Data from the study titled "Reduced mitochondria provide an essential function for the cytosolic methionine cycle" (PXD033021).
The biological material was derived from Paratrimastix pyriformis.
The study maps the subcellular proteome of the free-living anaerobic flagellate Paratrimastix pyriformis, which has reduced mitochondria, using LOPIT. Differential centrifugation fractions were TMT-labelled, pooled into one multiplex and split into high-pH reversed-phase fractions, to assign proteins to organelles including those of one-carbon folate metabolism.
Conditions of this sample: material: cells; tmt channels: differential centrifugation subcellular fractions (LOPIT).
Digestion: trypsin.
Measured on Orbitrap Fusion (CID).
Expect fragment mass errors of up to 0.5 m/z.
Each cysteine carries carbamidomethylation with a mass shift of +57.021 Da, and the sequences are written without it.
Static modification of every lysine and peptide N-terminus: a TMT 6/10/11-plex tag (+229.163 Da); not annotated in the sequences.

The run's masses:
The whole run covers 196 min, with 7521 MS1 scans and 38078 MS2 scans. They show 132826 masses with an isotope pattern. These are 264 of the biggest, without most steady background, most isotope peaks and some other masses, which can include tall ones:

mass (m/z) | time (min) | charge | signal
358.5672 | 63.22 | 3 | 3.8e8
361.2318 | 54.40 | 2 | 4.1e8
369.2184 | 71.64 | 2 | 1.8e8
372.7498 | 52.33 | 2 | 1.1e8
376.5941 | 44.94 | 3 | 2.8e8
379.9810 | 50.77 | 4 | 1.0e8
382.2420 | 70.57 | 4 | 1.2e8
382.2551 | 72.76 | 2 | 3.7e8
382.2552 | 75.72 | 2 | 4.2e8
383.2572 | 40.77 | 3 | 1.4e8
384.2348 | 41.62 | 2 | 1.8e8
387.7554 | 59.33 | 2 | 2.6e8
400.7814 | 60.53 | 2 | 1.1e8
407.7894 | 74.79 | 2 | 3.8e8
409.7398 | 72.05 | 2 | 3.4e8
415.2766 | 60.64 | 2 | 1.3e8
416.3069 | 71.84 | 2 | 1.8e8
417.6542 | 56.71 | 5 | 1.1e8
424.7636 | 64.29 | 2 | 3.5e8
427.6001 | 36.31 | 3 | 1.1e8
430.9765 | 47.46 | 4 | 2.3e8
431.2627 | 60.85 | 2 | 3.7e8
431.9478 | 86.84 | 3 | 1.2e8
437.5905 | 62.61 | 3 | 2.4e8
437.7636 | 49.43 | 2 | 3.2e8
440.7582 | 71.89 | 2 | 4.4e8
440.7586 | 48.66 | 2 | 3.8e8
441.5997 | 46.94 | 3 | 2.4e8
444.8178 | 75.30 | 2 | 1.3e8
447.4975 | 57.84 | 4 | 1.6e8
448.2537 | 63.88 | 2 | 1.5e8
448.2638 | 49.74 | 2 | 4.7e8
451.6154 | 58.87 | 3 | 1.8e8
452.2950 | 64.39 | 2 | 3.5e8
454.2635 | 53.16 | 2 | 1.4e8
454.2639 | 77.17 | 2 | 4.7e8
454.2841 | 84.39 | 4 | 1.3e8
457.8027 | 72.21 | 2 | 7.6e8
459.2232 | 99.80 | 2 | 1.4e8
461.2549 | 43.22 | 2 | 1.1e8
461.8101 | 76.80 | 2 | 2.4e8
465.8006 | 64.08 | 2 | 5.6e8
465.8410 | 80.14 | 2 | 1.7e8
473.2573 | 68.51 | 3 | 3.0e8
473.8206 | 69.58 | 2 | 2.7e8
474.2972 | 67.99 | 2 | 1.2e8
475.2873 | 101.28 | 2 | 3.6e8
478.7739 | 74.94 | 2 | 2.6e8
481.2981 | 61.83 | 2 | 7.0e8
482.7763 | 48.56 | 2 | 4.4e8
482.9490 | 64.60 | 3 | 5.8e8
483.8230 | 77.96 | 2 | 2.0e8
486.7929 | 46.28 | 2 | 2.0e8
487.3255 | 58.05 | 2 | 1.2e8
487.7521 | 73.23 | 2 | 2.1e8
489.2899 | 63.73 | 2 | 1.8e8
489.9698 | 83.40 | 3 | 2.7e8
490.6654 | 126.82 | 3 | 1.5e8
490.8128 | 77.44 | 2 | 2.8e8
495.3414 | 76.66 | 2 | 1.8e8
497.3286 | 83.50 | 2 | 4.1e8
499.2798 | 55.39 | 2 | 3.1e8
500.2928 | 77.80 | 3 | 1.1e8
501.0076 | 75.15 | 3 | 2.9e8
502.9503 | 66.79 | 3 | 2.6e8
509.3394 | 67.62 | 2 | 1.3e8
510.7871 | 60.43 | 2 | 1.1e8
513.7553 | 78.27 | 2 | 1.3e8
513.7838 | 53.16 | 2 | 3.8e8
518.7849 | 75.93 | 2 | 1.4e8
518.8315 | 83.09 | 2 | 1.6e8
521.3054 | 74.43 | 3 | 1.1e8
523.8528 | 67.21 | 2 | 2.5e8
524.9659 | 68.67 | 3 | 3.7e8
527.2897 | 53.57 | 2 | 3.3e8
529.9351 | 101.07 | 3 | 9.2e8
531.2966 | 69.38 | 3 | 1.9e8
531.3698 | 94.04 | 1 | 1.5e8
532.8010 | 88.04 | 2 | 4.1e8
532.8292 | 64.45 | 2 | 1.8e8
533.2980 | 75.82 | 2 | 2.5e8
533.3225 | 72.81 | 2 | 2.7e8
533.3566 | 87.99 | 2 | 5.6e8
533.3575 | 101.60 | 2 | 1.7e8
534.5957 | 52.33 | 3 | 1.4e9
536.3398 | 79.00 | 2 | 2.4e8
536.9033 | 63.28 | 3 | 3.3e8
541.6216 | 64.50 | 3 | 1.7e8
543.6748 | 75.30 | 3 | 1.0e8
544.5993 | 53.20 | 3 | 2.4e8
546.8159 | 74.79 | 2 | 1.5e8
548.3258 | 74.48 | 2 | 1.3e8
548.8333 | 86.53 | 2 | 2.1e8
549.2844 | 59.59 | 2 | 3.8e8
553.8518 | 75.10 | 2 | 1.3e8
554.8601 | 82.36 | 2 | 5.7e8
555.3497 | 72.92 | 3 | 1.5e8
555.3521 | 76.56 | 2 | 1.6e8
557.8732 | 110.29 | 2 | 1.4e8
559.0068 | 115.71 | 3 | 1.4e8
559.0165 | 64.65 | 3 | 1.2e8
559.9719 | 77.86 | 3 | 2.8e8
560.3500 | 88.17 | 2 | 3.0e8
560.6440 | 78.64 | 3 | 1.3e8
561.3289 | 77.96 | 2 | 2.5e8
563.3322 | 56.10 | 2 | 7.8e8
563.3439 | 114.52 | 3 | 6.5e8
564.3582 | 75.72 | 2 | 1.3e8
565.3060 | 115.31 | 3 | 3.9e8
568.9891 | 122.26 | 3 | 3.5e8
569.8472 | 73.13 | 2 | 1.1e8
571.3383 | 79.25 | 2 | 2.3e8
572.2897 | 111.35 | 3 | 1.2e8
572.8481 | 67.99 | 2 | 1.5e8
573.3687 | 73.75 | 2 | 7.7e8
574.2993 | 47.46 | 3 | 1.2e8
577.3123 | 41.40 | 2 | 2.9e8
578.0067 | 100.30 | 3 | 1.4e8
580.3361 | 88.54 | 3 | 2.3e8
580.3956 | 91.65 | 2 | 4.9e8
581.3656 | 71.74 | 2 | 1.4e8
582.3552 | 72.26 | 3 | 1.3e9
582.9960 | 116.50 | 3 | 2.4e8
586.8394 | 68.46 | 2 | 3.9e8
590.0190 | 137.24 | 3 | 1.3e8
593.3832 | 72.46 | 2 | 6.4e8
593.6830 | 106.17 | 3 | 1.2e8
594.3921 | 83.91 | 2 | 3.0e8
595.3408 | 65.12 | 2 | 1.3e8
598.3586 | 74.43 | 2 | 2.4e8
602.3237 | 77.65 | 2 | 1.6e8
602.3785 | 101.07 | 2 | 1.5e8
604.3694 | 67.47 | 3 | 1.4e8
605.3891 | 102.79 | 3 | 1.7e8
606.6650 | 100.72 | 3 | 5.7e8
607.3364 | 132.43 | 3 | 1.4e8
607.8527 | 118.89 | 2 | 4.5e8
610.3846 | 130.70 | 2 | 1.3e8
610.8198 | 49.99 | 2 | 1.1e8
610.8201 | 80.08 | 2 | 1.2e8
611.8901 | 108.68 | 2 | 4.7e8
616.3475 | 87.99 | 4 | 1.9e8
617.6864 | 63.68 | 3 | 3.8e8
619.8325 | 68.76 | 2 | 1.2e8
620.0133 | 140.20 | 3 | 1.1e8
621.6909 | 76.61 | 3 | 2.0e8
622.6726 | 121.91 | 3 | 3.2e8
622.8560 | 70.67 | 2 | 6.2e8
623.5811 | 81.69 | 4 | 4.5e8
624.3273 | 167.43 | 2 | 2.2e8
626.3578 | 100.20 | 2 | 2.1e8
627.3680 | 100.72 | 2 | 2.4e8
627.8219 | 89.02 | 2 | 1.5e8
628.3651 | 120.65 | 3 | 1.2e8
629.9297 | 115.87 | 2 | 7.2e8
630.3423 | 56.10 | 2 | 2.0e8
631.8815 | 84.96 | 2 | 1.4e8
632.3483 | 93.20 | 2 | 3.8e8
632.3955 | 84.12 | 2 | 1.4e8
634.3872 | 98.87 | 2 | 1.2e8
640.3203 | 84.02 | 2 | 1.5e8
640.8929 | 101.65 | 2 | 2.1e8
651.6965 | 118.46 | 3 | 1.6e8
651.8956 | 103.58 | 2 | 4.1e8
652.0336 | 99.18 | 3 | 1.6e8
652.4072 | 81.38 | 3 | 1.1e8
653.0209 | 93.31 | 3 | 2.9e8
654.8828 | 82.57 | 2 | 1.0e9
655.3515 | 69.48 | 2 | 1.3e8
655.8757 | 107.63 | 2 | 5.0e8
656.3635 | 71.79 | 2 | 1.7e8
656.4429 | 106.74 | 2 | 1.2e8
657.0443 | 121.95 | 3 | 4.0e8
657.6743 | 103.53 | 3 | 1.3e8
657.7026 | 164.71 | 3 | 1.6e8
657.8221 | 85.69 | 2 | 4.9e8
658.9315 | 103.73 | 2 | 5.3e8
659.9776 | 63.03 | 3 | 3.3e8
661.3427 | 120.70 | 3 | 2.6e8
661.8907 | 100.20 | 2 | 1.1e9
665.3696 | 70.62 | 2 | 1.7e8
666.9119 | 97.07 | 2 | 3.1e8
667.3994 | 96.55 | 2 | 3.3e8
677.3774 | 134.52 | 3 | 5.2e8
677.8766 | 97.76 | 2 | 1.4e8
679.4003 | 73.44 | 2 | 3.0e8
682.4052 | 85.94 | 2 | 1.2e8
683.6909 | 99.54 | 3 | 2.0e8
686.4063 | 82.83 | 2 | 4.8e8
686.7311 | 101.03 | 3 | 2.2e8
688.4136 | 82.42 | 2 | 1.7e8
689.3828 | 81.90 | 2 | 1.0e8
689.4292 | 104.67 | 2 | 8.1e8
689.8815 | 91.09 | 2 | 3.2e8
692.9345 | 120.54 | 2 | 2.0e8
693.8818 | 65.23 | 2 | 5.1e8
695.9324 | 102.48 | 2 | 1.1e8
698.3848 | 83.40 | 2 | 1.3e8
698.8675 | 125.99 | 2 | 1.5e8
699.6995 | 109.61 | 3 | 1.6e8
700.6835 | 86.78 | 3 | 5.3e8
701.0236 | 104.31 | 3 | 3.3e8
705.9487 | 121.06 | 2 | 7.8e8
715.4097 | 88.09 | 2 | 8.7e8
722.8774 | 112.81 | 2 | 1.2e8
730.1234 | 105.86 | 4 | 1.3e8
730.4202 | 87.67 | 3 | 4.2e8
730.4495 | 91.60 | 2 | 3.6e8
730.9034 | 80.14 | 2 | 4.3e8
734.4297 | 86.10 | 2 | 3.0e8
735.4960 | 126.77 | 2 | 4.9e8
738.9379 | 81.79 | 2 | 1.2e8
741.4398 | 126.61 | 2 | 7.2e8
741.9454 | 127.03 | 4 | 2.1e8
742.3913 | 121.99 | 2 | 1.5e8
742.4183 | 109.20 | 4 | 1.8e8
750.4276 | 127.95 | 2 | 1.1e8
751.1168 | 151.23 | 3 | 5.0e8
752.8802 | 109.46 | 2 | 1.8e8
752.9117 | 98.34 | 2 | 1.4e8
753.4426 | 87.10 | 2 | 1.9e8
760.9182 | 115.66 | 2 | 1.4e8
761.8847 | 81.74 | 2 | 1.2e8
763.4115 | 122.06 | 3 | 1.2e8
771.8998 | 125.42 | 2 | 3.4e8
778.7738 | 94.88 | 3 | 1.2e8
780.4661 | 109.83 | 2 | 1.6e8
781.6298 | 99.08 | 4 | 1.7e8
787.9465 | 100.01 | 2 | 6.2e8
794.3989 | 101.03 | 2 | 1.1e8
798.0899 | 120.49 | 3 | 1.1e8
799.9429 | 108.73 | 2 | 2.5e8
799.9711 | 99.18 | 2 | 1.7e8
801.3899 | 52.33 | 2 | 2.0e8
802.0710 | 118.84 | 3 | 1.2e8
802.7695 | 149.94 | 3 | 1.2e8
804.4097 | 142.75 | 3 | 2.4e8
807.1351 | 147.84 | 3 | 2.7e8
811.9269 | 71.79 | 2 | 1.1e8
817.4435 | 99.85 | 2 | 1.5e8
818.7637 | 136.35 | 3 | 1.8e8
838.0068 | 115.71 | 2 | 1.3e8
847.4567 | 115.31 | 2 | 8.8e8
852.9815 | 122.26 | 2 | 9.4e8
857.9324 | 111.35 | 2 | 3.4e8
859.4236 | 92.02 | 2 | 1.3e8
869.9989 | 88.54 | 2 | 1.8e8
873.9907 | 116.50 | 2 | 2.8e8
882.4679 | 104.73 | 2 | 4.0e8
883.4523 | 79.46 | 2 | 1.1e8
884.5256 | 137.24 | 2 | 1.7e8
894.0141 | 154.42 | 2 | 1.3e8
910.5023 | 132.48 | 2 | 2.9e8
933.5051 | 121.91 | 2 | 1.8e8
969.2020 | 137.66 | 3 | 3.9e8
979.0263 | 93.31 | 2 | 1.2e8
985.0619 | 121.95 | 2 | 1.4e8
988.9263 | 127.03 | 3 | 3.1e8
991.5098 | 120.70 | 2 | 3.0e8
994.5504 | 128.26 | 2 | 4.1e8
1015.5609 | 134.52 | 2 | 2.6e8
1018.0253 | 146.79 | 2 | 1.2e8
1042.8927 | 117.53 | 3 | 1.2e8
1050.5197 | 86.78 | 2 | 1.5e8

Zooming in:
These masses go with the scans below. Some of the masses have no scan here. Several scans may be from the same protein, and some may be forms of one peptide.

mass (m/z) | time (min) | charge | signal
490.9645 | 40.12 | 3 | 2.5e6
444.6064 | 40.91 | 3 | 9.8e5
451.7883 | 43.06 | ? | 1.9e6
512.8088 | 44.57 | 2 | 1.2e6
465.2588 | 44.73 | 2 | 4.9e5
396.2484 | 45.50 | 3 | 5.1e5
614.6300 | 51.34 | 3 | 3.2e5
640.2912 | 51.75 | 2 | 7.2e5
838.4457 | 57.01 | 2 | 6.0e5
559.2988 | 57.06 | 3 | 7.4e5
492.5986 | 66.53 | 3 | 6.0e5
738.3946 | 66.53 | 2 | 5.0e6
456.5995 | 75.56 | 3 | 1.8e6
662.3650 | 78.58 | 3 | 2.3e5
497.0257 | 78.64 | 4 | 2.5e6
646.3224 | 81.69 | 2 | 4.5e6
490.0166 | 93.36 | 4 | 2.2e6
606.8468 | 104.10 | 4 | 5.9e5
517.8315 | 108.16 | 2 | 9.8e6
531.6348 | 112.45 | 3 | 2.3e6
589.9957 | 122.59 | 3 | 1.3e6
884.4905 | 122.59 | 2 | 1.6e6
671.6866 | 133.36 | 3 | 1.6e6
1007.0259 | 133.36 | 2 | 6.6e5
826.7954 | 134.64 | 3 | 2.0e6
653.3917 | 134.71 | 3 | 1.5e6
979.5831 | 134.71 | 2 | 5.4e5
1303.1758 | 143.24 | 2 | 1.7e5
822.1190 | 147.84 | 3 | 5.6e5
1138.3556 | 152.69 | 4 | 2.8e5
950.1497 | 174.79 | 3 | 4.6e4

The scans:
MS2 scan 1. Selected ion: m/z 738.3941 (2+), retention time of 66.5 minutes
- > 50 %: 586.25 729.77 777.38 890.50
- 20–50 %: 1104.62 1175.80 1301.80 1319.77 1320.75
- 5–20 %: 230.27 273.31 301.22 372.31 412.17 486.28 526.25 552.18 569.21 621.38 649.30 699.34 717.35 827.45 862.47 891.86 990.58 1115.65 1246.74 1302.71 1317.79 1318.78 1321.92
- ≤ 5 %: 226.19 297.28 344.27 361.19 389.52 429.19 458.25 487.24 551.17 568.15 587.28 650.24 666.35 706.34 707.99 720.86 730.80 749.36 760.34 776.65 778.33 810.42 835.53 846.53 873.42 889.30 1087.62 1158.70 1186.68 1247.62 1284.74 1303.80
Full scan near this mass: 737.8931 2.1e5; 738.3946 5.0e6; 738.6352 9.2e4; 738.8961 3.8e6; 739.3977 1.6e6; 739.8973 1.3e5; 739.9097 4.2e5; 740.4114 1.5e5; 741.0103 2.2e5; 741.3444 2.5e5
Fragment matches: {"273.31": "a1", "301.22": "b1", "361.19": "y3", "372.31": "b2", "458.25": "a3", "486.28": "b3", "487.24": "b3 M+1", "569.21": "y5-NH3", "586.25": "y5", "587.28": "y5 M+1", "621.38": "a4", "649.30": "b4", "650.24": "b4 M+1", "699.34": "y6", "729.77": "precursor-H2O++", "749.36": "a5", "777.38": "b5", "778.33": "b5 M+1", "810.42": "y7-NH3", "827.45": "y7", "862.47": "a6", "873.42": "b6-NH3", "890.50": "b6", "990.58": "y8", "1104.62": "y9", "1115.65": "b8", "1175.80": "y10", "1186.68": "b9", "1284.74": "b10-NH3", "1301.80": "b10", "1302.71": "b10 M+1"}
ID: AANYQIPQADR, probability 99%

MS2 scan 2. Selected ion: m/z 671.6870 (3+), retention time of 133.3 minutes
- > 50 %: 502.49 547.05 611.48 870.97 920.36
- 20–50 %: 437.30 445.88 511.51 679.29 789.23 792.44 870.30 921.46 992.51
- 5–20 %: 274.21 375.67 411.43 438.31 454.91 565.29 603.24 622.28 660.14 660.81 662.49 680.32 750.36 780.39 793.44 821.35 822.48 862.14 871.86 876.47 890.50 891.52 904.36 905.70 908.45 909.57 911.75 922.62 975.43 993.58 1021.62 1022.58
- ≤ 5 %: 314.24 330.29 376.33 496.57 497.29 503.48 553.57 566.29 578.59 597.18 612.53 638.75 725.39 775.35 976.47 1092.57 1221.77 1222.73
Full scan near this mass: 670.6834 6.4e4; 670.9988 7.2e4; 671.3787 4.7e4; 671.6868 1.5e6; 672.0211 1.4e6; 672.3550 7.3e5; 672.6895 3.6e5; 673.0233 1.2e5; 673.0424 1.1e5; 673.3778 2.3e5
Fragment matches: {"274.21": "y2", "411.43": "b6++", "437.30": "y3", "438.31": "y3 M+1", "454.91": "b7++", "502.49": "b8-H2O++", "511.51": "b8++", "547.05": "b9++", "553.57": "y9++", "565.29": "y4", "566.29": "y4 M+1", "603.24": "b4", "611.48": "b10++", "679.29": "y5", "680.32": "y5 M+1", "750.36": "b5", "789.23": "b13++", "792.44": "y6", "821.35": "b6 or y14++", "870.30": "b14++", "890.50": "b7-H2O", "891.52": "b7-H2O M+1", "908.45": "b7", "909.57": "b7 M+1", "920.36": "b15++", "921.46": "y7", "922.62": "y7 M+1", "992.51": "y8", "1021.62": "b8", "1022.58": "b8 M+1", "1092.57": "b9"}
ID: AAACFASLAELNQYVR, probability 99%

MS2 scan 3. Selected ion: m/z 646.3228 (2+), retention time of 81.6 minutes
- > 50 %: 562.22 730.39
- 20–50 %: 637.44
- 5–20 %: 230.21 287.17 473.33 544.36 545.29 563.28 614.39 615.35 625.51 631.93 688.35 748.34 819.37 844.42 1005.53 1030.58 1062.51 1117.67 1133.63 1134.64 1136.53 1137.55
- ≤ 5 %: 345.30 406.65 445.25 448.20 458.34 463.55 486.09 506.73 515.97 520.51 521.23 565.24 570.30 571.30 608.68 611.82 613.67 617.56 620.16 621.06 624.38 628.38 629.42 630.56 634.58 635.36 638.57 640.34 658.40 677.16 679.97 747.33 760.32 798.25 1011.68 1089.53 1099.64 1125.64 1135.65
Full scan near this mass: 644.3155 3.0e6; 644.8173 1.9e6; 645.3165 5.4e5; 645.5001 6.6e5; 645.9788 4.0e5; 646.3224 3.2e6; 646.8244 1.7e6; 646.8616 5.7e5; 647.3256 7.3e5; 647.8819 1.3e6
Fragment matches: {"287.17": "b1", "445.25": "a2", "448.20": "y3", "473.33": "b2", "544.36": "b3", "562.22": "y4", "563.28": "y4 M+1", "615.35": "b4", "637.44": "precursor-H2O++", "730.39": "b5", "748.34": "y6", "819.37": "y7", "844.42": "b6", "1005.53": "y8", "1030.58": "b7", "1099.64": "b8-H2O", "1117.67": "b8"}
ID: GWAADNWSR, probability 99%

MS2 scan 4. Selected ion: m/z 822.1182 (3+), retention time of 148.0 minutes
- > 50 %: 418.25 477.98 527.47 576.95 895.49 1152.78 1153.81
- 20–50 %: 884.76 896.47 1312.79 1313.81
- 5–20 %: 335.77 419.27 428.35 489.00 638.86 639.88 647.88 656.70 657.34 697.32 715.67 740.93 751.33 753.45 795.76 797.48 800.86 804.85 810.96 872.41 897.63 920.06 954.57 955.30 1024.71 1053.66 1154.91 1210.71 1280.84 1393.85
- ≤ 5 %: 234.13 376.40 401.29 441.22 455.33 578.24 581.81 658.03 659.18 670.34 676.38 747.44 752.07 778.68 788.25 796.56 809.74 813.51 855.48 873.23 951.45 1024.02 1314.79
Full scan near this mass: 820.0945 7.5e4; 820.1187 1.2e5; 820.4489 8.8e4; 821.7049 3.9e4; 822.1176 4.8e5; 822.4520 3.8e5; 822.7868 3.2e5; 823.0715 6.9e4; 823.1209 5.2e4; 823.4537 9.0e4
Fragment matches: {"234.13": "y2", "401.29": "y4-NH3", "418.25": "y4", "419.27": "y4 M+1", "477.98": "b8++ or y11-NH3++", "527.47": "b9++", "576.95": "b10++", "872.41": "y10", "873.23": "y10 M+1", "954.57": "b8", "1053.66": "b9", "1152.78": "b10", "1153.81": "b10 M+1", "1312.79": "y14", "1313.81": "y14 M+1", "1393.85": "y15-H2O"}
ID: AAQVAANVVVPPFVPSGAAAPSTN, probability 90%

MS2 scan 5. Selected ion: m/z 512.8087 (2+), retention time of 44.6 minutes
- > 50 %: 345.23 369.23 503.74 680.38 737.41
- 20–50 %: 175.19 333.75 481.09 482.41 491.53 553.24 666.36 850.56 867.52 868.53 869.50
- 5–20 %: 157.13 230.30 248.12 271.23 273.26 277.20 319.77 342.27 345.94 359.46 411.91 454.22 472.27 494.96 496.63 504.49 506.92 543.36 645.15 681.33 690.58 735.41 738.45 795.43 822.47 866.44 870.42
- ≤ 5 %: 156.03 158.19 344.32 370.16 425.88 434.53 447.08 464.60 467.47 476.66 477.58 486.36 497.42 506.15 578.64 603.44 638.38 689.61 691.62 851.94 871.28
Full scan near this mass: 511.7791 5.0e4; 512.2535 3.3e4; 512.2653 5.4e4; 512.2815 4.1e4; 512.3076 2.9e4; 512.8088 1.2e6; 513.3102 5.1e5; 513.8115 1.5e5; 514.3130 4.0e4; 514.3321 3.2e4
Fragment matches: {"157.13": "y1-H2O", "175.19": "y1", "271.23": "y2-NH3", "333.75": "b4++", "342.27": "y3-NH3", "345.23": "b1", "369.23": "b5++", "454.22": "a2", "472.27": "y4", "482.41": "b2", "503.74": "precursor-H2O++", "543.36": "y5", "553.24": "b3", "638.38": "a4", "666.36": "b4", "680.38": "y6", "681.33": "y6 M+1", "737.41": "b5", "738.45": "b5 M+1", "822.47": "a6", "850.56": "b6"}
ID: DHALAIR, probability 99%

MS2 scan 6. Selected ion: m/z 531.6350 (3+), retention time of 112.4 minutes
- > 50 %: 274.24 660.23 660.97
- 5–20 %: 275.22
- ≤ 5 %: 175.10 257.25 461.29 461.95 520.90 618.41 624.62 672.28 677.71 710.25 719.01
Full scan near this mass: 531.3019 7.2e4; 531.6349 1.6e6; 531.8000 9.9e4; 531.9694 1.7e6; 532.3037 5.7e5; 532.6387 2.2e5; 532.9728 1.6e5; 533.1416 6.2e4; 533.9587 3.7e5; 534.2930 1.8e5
Fragment matches: {"175.10": "y1", "274.24": "y2", "660.23": "b8++", "672.28": "y5", "710.25": "b9++"}
ID: QFLFRPWDVR, probability 90%

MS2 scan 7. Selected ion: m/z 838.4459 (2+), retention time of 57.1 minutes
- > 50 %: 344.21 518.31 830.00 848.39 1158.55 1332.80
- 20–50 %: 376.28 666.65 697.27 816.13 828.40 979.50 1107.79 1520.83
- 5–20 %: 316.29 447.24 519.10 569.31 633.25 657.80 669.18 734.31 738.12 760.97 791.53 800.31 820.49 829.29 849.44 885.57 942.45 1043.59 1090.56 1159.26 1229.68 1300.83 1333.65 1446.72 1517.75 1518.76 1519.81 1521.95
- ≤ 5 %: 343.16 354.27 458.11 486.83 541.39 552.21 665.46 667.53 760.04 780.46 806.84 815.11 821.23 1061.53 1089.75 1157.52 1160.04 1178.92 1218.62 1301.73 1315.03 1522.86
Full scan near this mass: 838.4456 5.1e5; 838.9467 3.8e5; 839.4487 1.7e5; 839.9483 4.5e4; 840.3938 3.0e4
Fragment matches: {"316.29": "a1", "344.21": "b1", "376.28": "y1", "447.24": "y2", "518.31": "y3", "541.39": "a3", "552.21": "b3-NH3", "569.31": "b3", "633.25": "y4", "657.80": "y11-H2O++", "697.27": "b4", "734.31": "y5", "791.53": "y6", "828.40": "b5", "848.39": "y7", "849.44": "y7 M+1", "885.57": "b6", "942.45": "b7", "979.50": "y8", "1043.59": "b8", "1090.56": "y9-NH3", "1158.55": "b9", "1218.62": "y10-NH3", "1229.68": "b10", "1332.80": "y11", "1333.65": "y11 M+1"}
ID: NPQQMGGTDAAK, probability 99%

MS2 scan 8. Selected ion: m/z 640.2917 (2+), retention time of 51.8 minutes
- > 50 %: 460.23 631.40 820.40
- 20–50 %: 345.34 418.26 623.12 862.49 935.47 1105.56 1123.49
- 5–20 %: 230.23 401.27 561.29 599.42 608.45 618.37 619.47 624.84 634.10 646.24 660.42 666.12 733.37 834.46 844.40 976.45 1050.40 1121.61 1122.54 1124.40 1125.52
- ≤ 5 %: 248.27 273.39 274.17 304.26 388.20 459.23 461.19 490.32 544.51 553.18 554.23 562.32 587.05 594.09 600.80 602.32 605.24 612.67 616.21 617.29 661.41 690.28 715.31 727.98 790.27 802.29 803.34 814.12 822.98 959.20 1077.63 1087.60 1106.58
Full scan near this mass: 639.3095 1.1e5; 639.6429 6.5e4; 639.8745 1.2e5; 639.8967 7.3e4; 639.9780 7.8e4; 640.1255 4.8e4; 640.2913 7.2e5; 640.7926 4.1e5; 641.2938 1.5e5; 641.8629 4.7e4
Fragment matches: {"304.26": "y2", "345.34": "b1", "401.27": "y3-NH3", "418.26": "y3", "460.23": "b2", "461.19": "b2 M+1", "616.21": "y5-H2O", "618.37": "a3", "631.40": "precursor-H2O++", "646.24": "b3", "715.31": "b4-H2O", "733.37": "b4", "802.29": "y6-H2O", "803.34": "y6-NH3", "820.40": "y6", "834.46": "a5", "844.40": "b5-H2O", "862.49": "b5", "935.47": "y7", "976.45": "b6", "1087.60": "b7-H2O", "1105.56": "b7", "1106.58": "b7 M+1"}
ID: DDWSENER, probability 99%

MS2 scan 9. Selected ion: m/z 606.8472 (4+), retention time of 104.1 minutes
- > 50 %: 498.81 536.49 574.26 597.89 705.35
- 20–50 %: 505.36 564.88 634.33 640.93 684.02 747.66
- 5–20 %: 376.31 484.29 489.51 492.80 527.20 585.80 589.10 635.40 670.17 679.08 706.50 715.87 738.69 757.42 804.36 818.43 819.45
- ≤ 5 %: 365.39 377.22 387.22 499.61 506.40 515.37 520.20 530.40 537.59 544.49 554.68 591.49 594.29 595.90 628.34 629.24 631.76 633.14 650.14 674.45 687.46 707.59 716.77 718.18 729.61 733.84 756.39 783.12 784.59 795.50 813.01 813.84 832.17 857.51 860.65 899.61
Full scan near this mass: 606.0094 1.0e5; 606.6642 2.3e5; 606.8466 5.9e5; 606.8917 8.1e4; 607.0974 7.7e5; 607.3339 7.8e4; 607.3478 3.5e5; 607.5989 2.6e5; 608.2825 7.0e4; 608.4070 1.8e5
Fragment matches: {"376.31": "y1", "377.22": "y1 M+1", "498.81": "b12+++", "505.36": "y2", "506.40": "y2 M+1", "515.37": "b3", "536.49": "b13+++", "574.26": "b14+++", "585.80": "y8++", "597.89": "b15+++", "634.33": "y3", "635.40": "y3 M+1", "640.93": "b16+++", "679.08": "b11++", "684.02": "b17+++", "705.35": "y4", "706.50": "y4 M+1", "715.87": "y10++", "747.66": "b12++", "813.01": "y12++", "818.43": "y5", "819.45": "y5 M+1", "857.51": "b7"}
ID: TAIITAGHNFTHLIAEEK, probability 99%

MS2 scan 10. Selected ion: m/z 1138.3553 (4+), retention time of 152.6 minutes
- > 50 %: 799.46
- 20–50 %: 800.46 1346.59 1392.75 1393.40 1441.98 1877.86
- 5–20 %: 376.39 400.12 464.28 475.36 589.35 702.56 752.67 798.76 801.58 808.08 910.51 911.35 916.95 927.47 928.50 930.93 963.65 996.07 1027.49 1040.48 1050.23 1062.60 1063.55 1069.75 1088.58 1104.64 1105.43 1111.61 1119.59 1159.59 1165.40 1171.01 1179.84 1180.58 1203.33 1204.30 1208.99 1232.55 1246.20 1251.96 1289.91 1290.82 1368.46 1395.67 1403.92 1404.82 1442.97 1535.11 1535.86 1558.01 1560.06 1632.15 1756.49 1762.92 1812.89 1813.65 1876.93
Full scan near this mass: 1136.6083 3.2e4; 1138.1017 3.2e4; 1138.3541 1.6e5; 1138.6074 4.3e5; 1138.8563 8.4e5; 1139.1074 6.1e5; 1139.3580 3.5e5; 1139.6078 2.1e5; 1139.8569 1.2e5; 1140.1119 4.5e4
Fragment matches: no assignments
ID: no confident match

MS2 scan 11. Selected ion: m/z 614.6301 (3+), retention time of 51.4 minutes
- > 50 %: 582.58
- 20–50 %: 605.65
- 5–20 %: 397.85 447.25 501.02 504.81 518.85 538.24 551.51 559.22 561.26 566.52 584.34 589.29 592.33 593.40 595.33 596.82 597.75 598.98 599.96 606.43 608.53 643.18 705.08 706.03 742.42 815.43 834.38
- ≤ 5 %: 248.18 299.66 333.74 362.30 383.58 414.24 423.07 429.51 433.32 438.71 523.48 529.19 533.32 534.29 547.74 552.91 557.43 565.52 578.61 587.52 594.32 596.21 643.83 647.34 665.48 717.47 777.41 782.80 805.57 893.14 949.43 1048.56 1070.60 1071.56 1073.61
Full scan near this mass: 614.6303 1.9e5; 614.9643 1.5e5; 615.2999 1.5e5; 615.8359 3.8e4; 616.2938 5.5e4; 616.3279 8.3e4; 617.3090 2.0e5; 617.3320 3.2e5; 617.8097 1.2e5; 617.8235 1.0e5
Fragment matches: {"397.85": "b6++", "447.25": "b7++", "504.81": "b8++", "533.32": "b9++", "538.24": "b3", "608.53": "precursor-H2O+++", "949.43": "y8"}
ID: NGHQGAVDGIDENMR, probability 99%

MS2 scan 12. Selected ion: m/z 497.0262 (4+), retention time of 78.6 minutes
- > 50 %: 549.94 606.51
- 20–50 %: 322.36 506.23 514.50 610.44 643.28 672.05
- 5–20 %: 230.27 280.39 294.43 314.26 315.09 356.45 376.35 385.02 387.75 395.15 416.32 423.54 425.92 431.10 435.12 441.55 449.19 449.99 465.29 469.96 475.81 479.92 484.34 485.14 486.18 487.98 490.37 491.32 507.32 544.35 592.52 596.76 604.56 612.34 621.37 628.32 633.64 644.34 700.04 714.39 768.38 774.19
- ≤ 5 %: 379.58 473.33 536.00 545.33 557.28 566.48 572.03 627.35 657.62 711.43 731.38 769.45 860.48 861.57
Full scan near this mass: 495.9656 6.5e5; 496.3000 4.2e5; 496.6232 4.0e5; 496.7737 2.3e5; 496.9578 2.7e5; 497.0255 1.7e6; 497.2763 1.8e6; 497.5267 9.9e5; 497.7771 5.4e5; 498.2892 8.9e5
Fragment matches: {"294.43": "b1++", "322.36": "y5++", "387.75": "y6++", "431.10": "y3-H2O", "449.19": "y3", "479.92": "y8++", "506.23": "y4", "507.32": "y4 M+1", "514.50": "b5++", "544.35": "y9++", "549.94": "b6++", "606.51": "b7++", "643.28": "y5", "644.34": "y5 M+1", "672.05": "b8++", "700.04": "y12++", "774.19": "y6"}
ID: KPTIEALMHGCNR, probability 99%

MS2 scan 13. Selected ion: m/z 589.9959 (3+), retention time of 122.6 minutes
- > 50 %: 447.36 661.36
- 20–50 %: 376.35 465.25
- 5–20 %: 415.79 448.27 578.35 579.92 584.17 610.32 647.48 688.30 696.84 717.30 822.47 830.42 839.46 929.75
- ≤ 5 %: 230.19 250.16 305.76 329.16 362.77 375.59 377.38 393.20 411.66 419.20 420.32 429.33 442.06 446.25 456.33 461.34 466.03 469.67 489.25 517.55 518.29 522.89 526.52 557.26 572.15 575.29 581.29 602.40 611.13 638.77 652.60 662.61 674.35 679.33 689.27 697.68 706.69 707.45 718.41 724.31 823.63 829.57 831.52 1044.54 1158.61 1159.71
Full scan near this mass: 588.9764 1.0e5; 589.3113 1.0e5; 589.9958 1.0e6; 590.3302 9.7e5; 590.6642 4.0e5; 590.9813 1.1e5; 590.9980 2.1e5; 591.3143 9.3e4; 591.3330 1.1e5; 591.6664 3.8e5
Fragment matches: {"376.35": "y1", "377.38": "y1 M+1", "415.79": "b5++", "420.32": "y5++", "447.36": "y2", "448.27": "y2 M+1", "465.25": "b6++", "469.67": "y6++", "522.89": "b7++", "579.92": "b8++", "610.32": "y3", "611.13": "y3 M+1", "661.36": "b9++", "688.30": "b10-H2O++ or b10-NH3++", "696.84": "b10++ or y10-H2O++", "717.30": "b4", "718.41": "b4 M+1", "724.31": "y4", "822.47": "y5-NH3", "823.63": "y5-NH3 M+1", "830.42": "b5", "831.52": "b5 M+1", "839.46": "y5", "929.75": "b6", "1044.54": "b7", "1158.61": "b8", "1159.71": "b8 M+1"}
ID: QMLDLVDNYAK, probability 99%

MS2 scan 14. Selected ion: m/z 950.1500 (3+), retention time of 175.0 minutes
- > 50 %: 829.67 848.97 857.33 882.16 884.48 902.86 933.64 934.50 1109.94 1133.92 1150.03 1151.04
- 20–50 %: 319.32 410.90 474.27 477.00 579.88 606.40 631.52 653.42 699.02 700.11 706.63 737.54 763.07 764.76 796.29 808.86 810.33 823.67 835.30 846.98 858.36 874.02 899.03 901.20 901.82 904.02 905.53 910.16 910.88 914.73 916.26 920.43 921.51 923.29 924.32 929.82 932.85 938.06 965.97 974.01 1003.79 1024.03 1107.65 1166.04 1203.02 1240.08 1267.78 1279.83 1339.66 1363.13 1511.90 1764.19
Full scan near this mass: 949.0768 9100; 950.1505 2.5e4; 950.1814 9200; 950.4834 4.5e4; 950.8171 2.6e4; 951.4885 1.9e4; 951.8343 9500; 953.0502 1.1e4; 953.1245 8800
Fragment matches: no assignments
ID: unassigned

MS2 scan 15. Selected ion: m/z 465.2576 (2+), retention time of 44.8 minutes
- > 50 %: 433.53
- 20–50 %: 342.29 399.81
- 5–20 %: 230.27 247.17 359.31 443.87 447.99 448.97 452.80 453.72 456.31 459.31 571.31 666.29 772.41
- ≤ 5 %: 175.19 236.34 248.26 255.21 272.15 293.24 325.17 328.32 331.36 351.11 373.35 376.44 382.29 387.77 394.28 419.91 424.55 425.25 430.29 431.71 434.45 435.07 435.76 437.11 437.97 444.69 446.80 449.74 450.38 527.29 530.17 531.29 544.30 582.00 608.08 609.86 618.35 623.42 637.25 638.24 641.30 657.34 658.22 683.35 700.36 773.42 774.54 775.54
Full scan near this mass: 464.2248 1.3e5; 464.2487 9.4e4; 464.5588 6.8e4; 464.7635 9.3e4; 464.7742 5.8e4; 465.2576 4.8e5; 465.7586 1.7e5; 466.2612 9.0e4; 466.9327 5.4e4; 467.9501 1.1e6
Fragment matches: no assignments
ID: not identified

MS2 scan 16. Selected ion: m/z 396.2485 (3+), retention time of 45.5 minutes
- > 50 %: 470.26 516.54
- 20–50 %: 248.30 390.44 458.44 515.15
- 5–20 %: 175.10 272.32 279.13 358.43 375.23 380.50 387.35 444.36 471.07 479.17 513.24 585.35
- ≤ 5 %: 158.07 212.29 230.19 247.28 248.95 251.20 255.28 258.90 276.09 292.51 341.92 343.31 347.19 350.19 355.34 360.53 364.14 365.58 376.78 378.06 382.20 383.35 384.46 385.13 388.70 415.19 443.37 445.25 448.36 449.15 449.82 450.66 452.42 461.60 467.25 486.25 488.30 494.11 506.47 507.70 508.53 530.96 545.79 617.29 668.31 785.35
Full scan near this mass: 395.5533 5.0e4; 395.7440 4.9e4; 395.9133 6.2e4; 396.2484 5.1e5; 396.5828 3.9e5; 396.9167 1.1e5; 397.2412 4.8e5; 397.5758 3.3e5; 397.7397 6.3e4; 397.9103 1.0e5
Fragment matches: no assignments
ID: unknown

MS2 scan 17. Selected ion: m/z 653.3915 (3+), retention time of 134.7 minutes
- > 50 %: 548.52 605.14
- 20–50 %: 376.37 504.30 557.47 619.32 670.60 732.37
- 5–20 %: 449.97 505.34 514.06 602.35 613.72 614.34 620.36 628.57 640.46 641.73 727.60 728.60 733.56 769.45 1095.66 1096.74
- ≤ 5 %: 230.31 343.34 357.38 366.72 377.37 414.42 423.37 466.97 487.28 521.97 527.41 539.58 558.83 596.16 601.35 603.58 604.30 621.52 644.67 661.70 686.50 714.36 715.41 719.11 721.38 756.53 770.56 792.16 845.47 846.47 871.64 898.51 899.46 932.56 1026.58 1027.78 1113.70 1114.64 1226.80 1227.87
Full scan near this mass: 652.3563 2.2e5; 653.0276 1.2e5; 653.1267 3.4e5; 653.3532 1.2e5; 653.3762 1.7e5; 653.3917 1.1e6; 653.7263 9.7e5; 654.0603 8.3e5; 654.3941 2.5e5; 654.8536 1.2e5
Fragment matches: {"366.72": "y4++", "376.37": "y1", "377.37": "y1 M+1", "423.37": "y5++", "466.97": "y6++", "487.28": "y2-NH3", "504.30": "y2", "505.34": "y2 M+1", "527.41": "b3", "548.52": "b8-H2O++", "557.47": "b8++", "601.35": "y3-H2O", "602.35": "y3-NH3", "605.14": "b9-H2O++", "613.72": "b9++", "619.32": "y3", "620.36": "y3 M+1", "640.46": "b4", "670.60": "b10++", "714.36": "y4-H2O", "732.37": "y4", "733.56": "y4 M+1", "769.45": "b5", "770.56": "b5 M+1", "845.47": "y5", "846.47": "y5 M+1", "898.51": "b6", "899.46": "b6 M+1", "932.56": "y6", "1026.58": "b7", "1095.66": "b8-H2O", "1113.70": "b8", "1114.64": "b8 M+1", "1226.80": "b9"}
ID: IALLEEQSLLDQK, probability 99%

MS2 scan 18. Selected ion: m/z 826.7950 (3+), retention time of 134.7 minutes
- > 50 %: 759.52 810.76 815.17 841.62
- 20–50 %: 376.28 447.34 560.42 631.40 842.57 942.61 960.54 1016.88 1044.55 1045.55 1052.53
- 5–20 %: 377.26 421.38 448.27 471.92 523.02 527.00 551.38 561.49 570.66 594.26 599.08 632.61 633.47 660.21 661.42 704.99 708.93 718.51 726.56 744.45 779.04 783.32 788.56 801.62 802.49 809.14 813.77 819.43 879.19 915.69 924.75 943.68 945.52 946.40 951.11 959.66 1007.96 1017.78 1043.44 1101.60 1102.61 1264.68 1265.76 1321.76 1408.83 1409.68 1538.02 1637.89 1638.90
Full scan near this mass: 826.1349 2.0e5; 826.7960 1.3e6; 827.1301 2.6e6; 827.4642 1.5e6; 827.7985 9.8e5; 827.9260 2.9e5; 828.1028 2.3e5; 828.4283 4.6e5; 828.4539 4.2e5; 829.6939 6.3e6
Fragment matches: {"376.28": "y1", "377.26": "y1 M+1", "421.38": "y6++", "447.34": "y2", "448.27": "y2 M+1", "471.92": "y7++", "523.02": "b8++", "551.38": "b9++", "560.42": "y3", "561.49": "y3 M+1", "599.08": "y10-H2O++", "631.40": "y4", "661.42": "b11++", "704.99": "b12++", "708.93": "y12-H2O++", "726.56": "y5-H2O", "744.45": "y5", "759.52": "b5", "802.49": "a6", "810.76": "b14-H2O++", "819.43": "b14++", "841.62": "y6", "842.57": "y6 M+1", "915.69": "b16-H2O++", "924.75": "b16++", "942.61": "y7", "943.68": "y7 M+1", "945.52": "b7", "946.40": "b7 M+1", "951.11": "b17-H2O++", "1016.88": "b18++", "1044.55": "b8", "1045.55": "b8 M+1", "1052.53": "b19++", "1101.60": "b9", "1102.61": "b9 M+1", "1264.68": "b10", "1265.76": "b10 M+1", "1321.76": "b11", "1408.83": "b12", "1409.68": "b12 M+1", "1637.89": "b14", "1638.90": "b14 M+1"}
ID: EGMLVADVGYGSQTPIALAK, probability 99%

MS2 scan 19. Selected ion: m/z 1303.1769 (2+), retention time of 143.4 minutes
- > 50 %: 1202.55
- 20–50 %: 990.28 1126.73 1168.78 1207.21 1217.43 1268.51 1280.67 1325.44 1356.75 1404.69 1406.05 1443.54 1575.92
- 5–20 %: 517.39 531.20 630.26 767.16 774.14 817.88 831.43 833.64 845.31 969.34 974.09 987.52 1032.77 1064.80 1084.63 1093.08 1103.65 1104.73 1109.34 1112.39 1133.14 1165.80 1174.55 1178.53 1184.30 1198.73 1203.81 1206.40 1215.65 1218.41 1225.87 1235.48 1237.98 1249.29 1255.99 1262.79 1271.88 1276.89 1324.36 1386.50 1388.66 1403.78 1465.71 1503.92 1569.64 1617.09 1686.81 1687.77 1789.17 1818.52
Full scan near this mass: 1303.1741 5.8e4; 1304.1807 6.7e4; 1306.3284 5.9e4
Fragment matches: no assignments
ID: not identified

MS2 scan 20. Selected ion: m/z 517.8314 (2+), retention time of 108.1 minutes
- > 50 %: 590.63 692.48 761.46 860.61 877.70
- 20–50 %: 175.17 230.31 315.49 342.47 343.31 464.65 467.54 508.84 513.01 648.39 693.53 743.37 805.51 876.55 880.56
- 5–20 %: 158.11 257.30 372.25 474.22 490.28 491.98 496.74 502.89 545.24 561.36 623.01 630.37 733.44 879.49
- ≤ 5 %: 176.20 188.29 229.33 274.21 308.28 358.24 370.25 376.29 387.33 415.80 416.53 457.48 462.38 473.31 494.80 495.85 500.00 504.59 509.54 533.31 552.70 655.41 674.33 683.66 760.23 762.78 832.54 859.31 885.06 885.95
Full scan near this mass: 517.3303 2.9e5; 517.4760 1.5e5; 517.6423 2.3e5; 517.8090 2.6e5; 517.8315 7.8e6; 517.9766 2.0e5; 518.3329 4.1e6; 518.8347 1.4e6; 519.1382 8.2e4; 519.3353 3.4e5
Fragment matches: {"158.11": "y1-NH3", "175.17": "y1", "257.30": "y2-NH3", "274.21": "y2", "315.49": "a1", "370.25": "y3-NH3", "387.33": "y3", "462.38": "a2", "474.22": "y4", "490.28": "b2", "508.84": "precursor-H2O++", "533.31": "a3", "545.24": "y5", "561.36": "b3", "630.37": "b4-H2O", "648.39": "b4", "674.33": "y6-H2O", "692.48": "y6", "693.53": "y6 M+1", "733.44": "a5", "743.37": "b5-H2O", "761.46": "b5", "832.54": "a6", "860.61": "b6"}
ID: IFASLVR, probability 99%

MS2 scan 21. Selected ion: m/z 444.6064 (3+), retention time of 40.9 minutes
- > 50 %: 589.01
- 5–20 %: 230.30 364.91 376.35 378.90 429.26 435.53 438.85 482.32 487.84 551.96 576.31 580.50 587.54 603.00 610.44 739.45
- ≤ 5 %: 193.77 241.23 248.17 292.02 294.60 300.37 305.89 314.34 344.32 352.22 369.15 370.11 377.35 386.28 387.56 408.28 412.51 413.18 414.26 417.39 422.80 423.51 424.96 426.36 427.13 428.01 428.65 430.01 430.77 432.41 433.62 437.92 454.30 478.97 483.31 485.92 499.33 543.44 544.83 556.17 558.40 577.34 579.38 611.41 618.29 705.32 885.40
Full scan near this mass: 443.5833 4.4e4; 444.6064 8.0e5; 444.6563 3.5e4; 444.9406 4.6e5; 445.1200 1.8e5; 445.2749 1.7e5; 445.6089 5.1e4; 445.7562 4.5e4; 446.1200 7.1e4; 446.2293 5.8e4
Fragment matches: {"376.35": "y1", "377.35": "y1 M+1", "378.90": "b4++", "386.28": "b1", "417.39": "y5++", "429.26": "y2-H2O", "438.85": "precursor-H2O+++", "478.97": "b6++", "482.32": "b2-NH3", "483.31": "b2-NH3 M+1", "499.33": "b2", "558.40": "y3-H2O", "576.31": "y3", "577.34": "y3 M+1", "610.44": "b3-NH3", "611.41": "b3-NH3 M+1", "705.32": "y4"}
ID: RIQEEAK, probability 55% / RLQEEAK, probability 40%

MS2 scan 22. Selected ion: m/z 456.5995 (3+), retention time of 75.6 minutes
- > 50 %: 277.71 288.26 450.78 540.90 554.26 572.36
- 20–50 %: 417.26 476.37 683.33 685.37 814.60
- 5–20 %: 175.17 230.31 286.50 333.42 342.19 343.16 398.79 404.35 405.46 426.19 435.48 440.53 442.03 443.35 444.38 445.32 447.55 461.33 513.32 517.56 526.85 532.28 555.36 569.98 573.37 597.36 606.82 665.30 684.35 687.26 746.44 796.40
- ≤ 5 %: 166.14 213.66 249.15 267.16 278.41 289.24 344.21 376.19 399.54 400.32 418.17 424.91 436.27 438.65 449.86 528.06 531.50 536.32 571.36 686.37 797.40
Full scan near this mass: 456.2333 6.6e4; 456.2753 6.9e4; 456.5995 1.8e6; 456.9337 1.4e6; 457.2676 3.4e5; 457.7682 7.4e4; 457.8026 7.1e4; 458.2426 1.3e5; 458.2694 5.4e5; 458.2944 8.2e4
Fragment matches: {"175.17": "y1", "277.71": "y4++", "288.26": "y2", "333.42": "y5-H2O++", "342.19": "y5++", "343.16": "b1 or b4++", "398.79": "y6++ or b5-H2O++", "417.26": "y3", "418.17": "y3 M+1", "444.38": "b2", "450.78": "precursor-H2O+++", "476.37": "b6++", "513.32": "y8++", "536.32": "y4-H2O", "540.90": "b7++", "554.26": "y4", "572.36": "b3", "573.37": "b3 M+1", "597.36": "b8++", "665.30": "y5-H2O", "683.33": "y5", "684.35": "y5 M+1", "685.37": "b4", "686.37": "b4 M+1", "796.40": "y6", "797.40": "y6 M+1", "814.60": "b5"}
ID: ITQLEHEIR, probability 99%

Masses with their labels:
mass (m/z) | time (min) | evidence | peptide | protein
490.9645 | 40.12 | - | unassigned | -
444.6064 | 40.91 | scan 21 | RIQEEAK (I or L uncertain) | 26S proteasome non-ATPase regulatory subunit 14 (A0ABQ8UG51)
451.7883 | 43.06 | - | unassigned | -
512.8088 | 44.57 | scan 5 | DHALAIR | Ubiquitin-activating enzyme E1 1 (A0ABQ8UDI7)
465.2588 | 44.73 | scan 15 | unassigned | -
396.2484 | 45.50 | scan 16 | unassigned | -
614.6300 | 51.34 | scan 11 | NGHQGAVDGIDENMR | Amidohydrolase family protein (A0ABQ8UP84)
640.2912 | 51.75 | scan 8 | DDWSENER | Ubiquitin-activating enzyme E1 1 (A0ABQ8UDI7)
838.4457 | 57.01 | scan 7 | NPQQMGGTDAAK | Amidohydrolase family protein (A0ABQ8UP84)
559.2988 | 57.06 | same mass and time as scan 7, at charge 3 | NPQQMGGTDAAK | Amidohydrolase family protein (A0ABQ8UP84)
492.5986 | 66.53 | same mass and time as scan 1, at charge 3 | AANYQIPQADR | Ubiquitin-activating enzyme E1 1 (A0ABQ8UDI7)
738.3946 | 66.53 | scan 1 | AANYQIPQADR | Ubiquitin-activating enzyme E1 1 (A0ABQ8UDI7)
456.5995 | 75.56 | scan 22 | ITQLEHEIR | Ubiquitin-activating enzyme E1 1 (A0ABQ8UDI7)
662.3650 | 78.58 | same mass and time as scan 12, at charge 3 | KPTIEALMHGCNR | 26S proteasome non-ATPase regulatory subunit 14 (A0ABQ8UG51)
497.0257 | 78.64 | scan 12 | KPTIEALMHGCNR | 26S proteasome non-ATPase regulatory subunit 14 (A0ABQ8UG51)
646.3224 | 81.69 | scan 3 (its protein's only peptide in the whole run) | GWAADNWSR | Uncharacterized protein (A0ABQ8UR84) (rests on one peptide)
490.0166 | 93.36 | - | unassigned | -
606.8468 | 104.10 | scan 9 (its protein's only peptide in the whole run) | TAIITAGHNFTHLIAEEK | Protein-S-isoprenylcysteine O-methyltransferase (A0ABQ8ULQ5) (rests on one peptide)
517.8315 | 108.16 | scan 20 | IFASLVR | Serine/threonine-protein kinase 4 (A0ABQ8UKB5)
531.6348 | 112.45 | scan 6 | QFLFRPWDVR | Ubiquitin-activating enzyme E1 1 (A0ABQ8UDI7)
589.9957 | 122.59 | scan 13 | QMLDLVDNYAK | 26S proteasome non-ATPase regulatory subunit 14 (A0ABQ8UG51)
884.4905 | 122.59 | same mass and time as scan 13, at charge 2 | QMLDLVDNYAK | 26S proteasome non-ATPase regulatory subunit 14 (A0ABQ8UG51)
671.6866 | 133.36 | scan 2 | AAACFASLAELNQYVR | Ubiquitin-activating enzyme E1 1 (A0ABQ8UDI7)
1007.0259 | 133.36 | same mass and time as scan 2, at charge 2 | AAACFASLAELNQYVR | Ubiquitin-activating enzyme E1 1 (A0ABQ8UDI7)
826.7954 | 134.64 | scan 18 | EGMLVADVGYGSQTPIALAK | Serine/threonine-protein kinase 4 (A0ABQ8UKB5)
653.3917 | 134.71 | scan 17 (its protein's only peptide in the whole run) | IALLEEQSLLDQK | Uncharacterized protein (A0ABQ8UAN0) (rests on one peptide)
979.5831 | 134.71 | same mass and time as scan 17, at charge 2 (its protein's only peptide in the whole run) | IALLEEQSLLDQK | Uncharacterized protein (A0ABQ8UAN0) (rests on one peptide)
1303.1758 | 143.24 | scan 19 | unassigned | -
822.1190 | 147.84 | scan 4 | AAQVAANVVVPPFVPSGAAAPSTN | Ubiquitin-activating enzyme E1 1 (A0ABQ8UDI7)
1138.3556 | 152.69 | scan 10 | unassigned | -
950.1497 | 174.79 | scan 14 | unassigned | -

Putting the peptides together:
- Scans 1, 2, 4, 5, 6, 8 and 22: 7 peptides of Ubiquitin-activating enzyme E1 1 (PAPYR_7259, A0ABQ8UDI7). These scans cover residues 94-109, 516-522, 571-580, 860-883, 960-970, 1244-1252 and 1325-1332 of its 1390 residues.
- Scans 7 and 11: 2 peptides of Amidohydrolase family protein (PAPYR_5732, A0ABQ8UP84). These scans cover residues 167-181 and 345-356 of its 457 residues.
- Scans 12, 13 and 21: 3 peptides of 26S proteasome non-ATPase regulatory subunit 14 (PAPYR_7164, A0ABQ8UG51). These scans cover residues 361-373 and 422-439 of its 488 residues.
- Scans 18 and 20: 2 peptides of Serine/threonine-protein kinase 4 (PAPYR_4409, A0ABQ8UKB5). These scans cover residues 2395-2421 of its 2547 residues.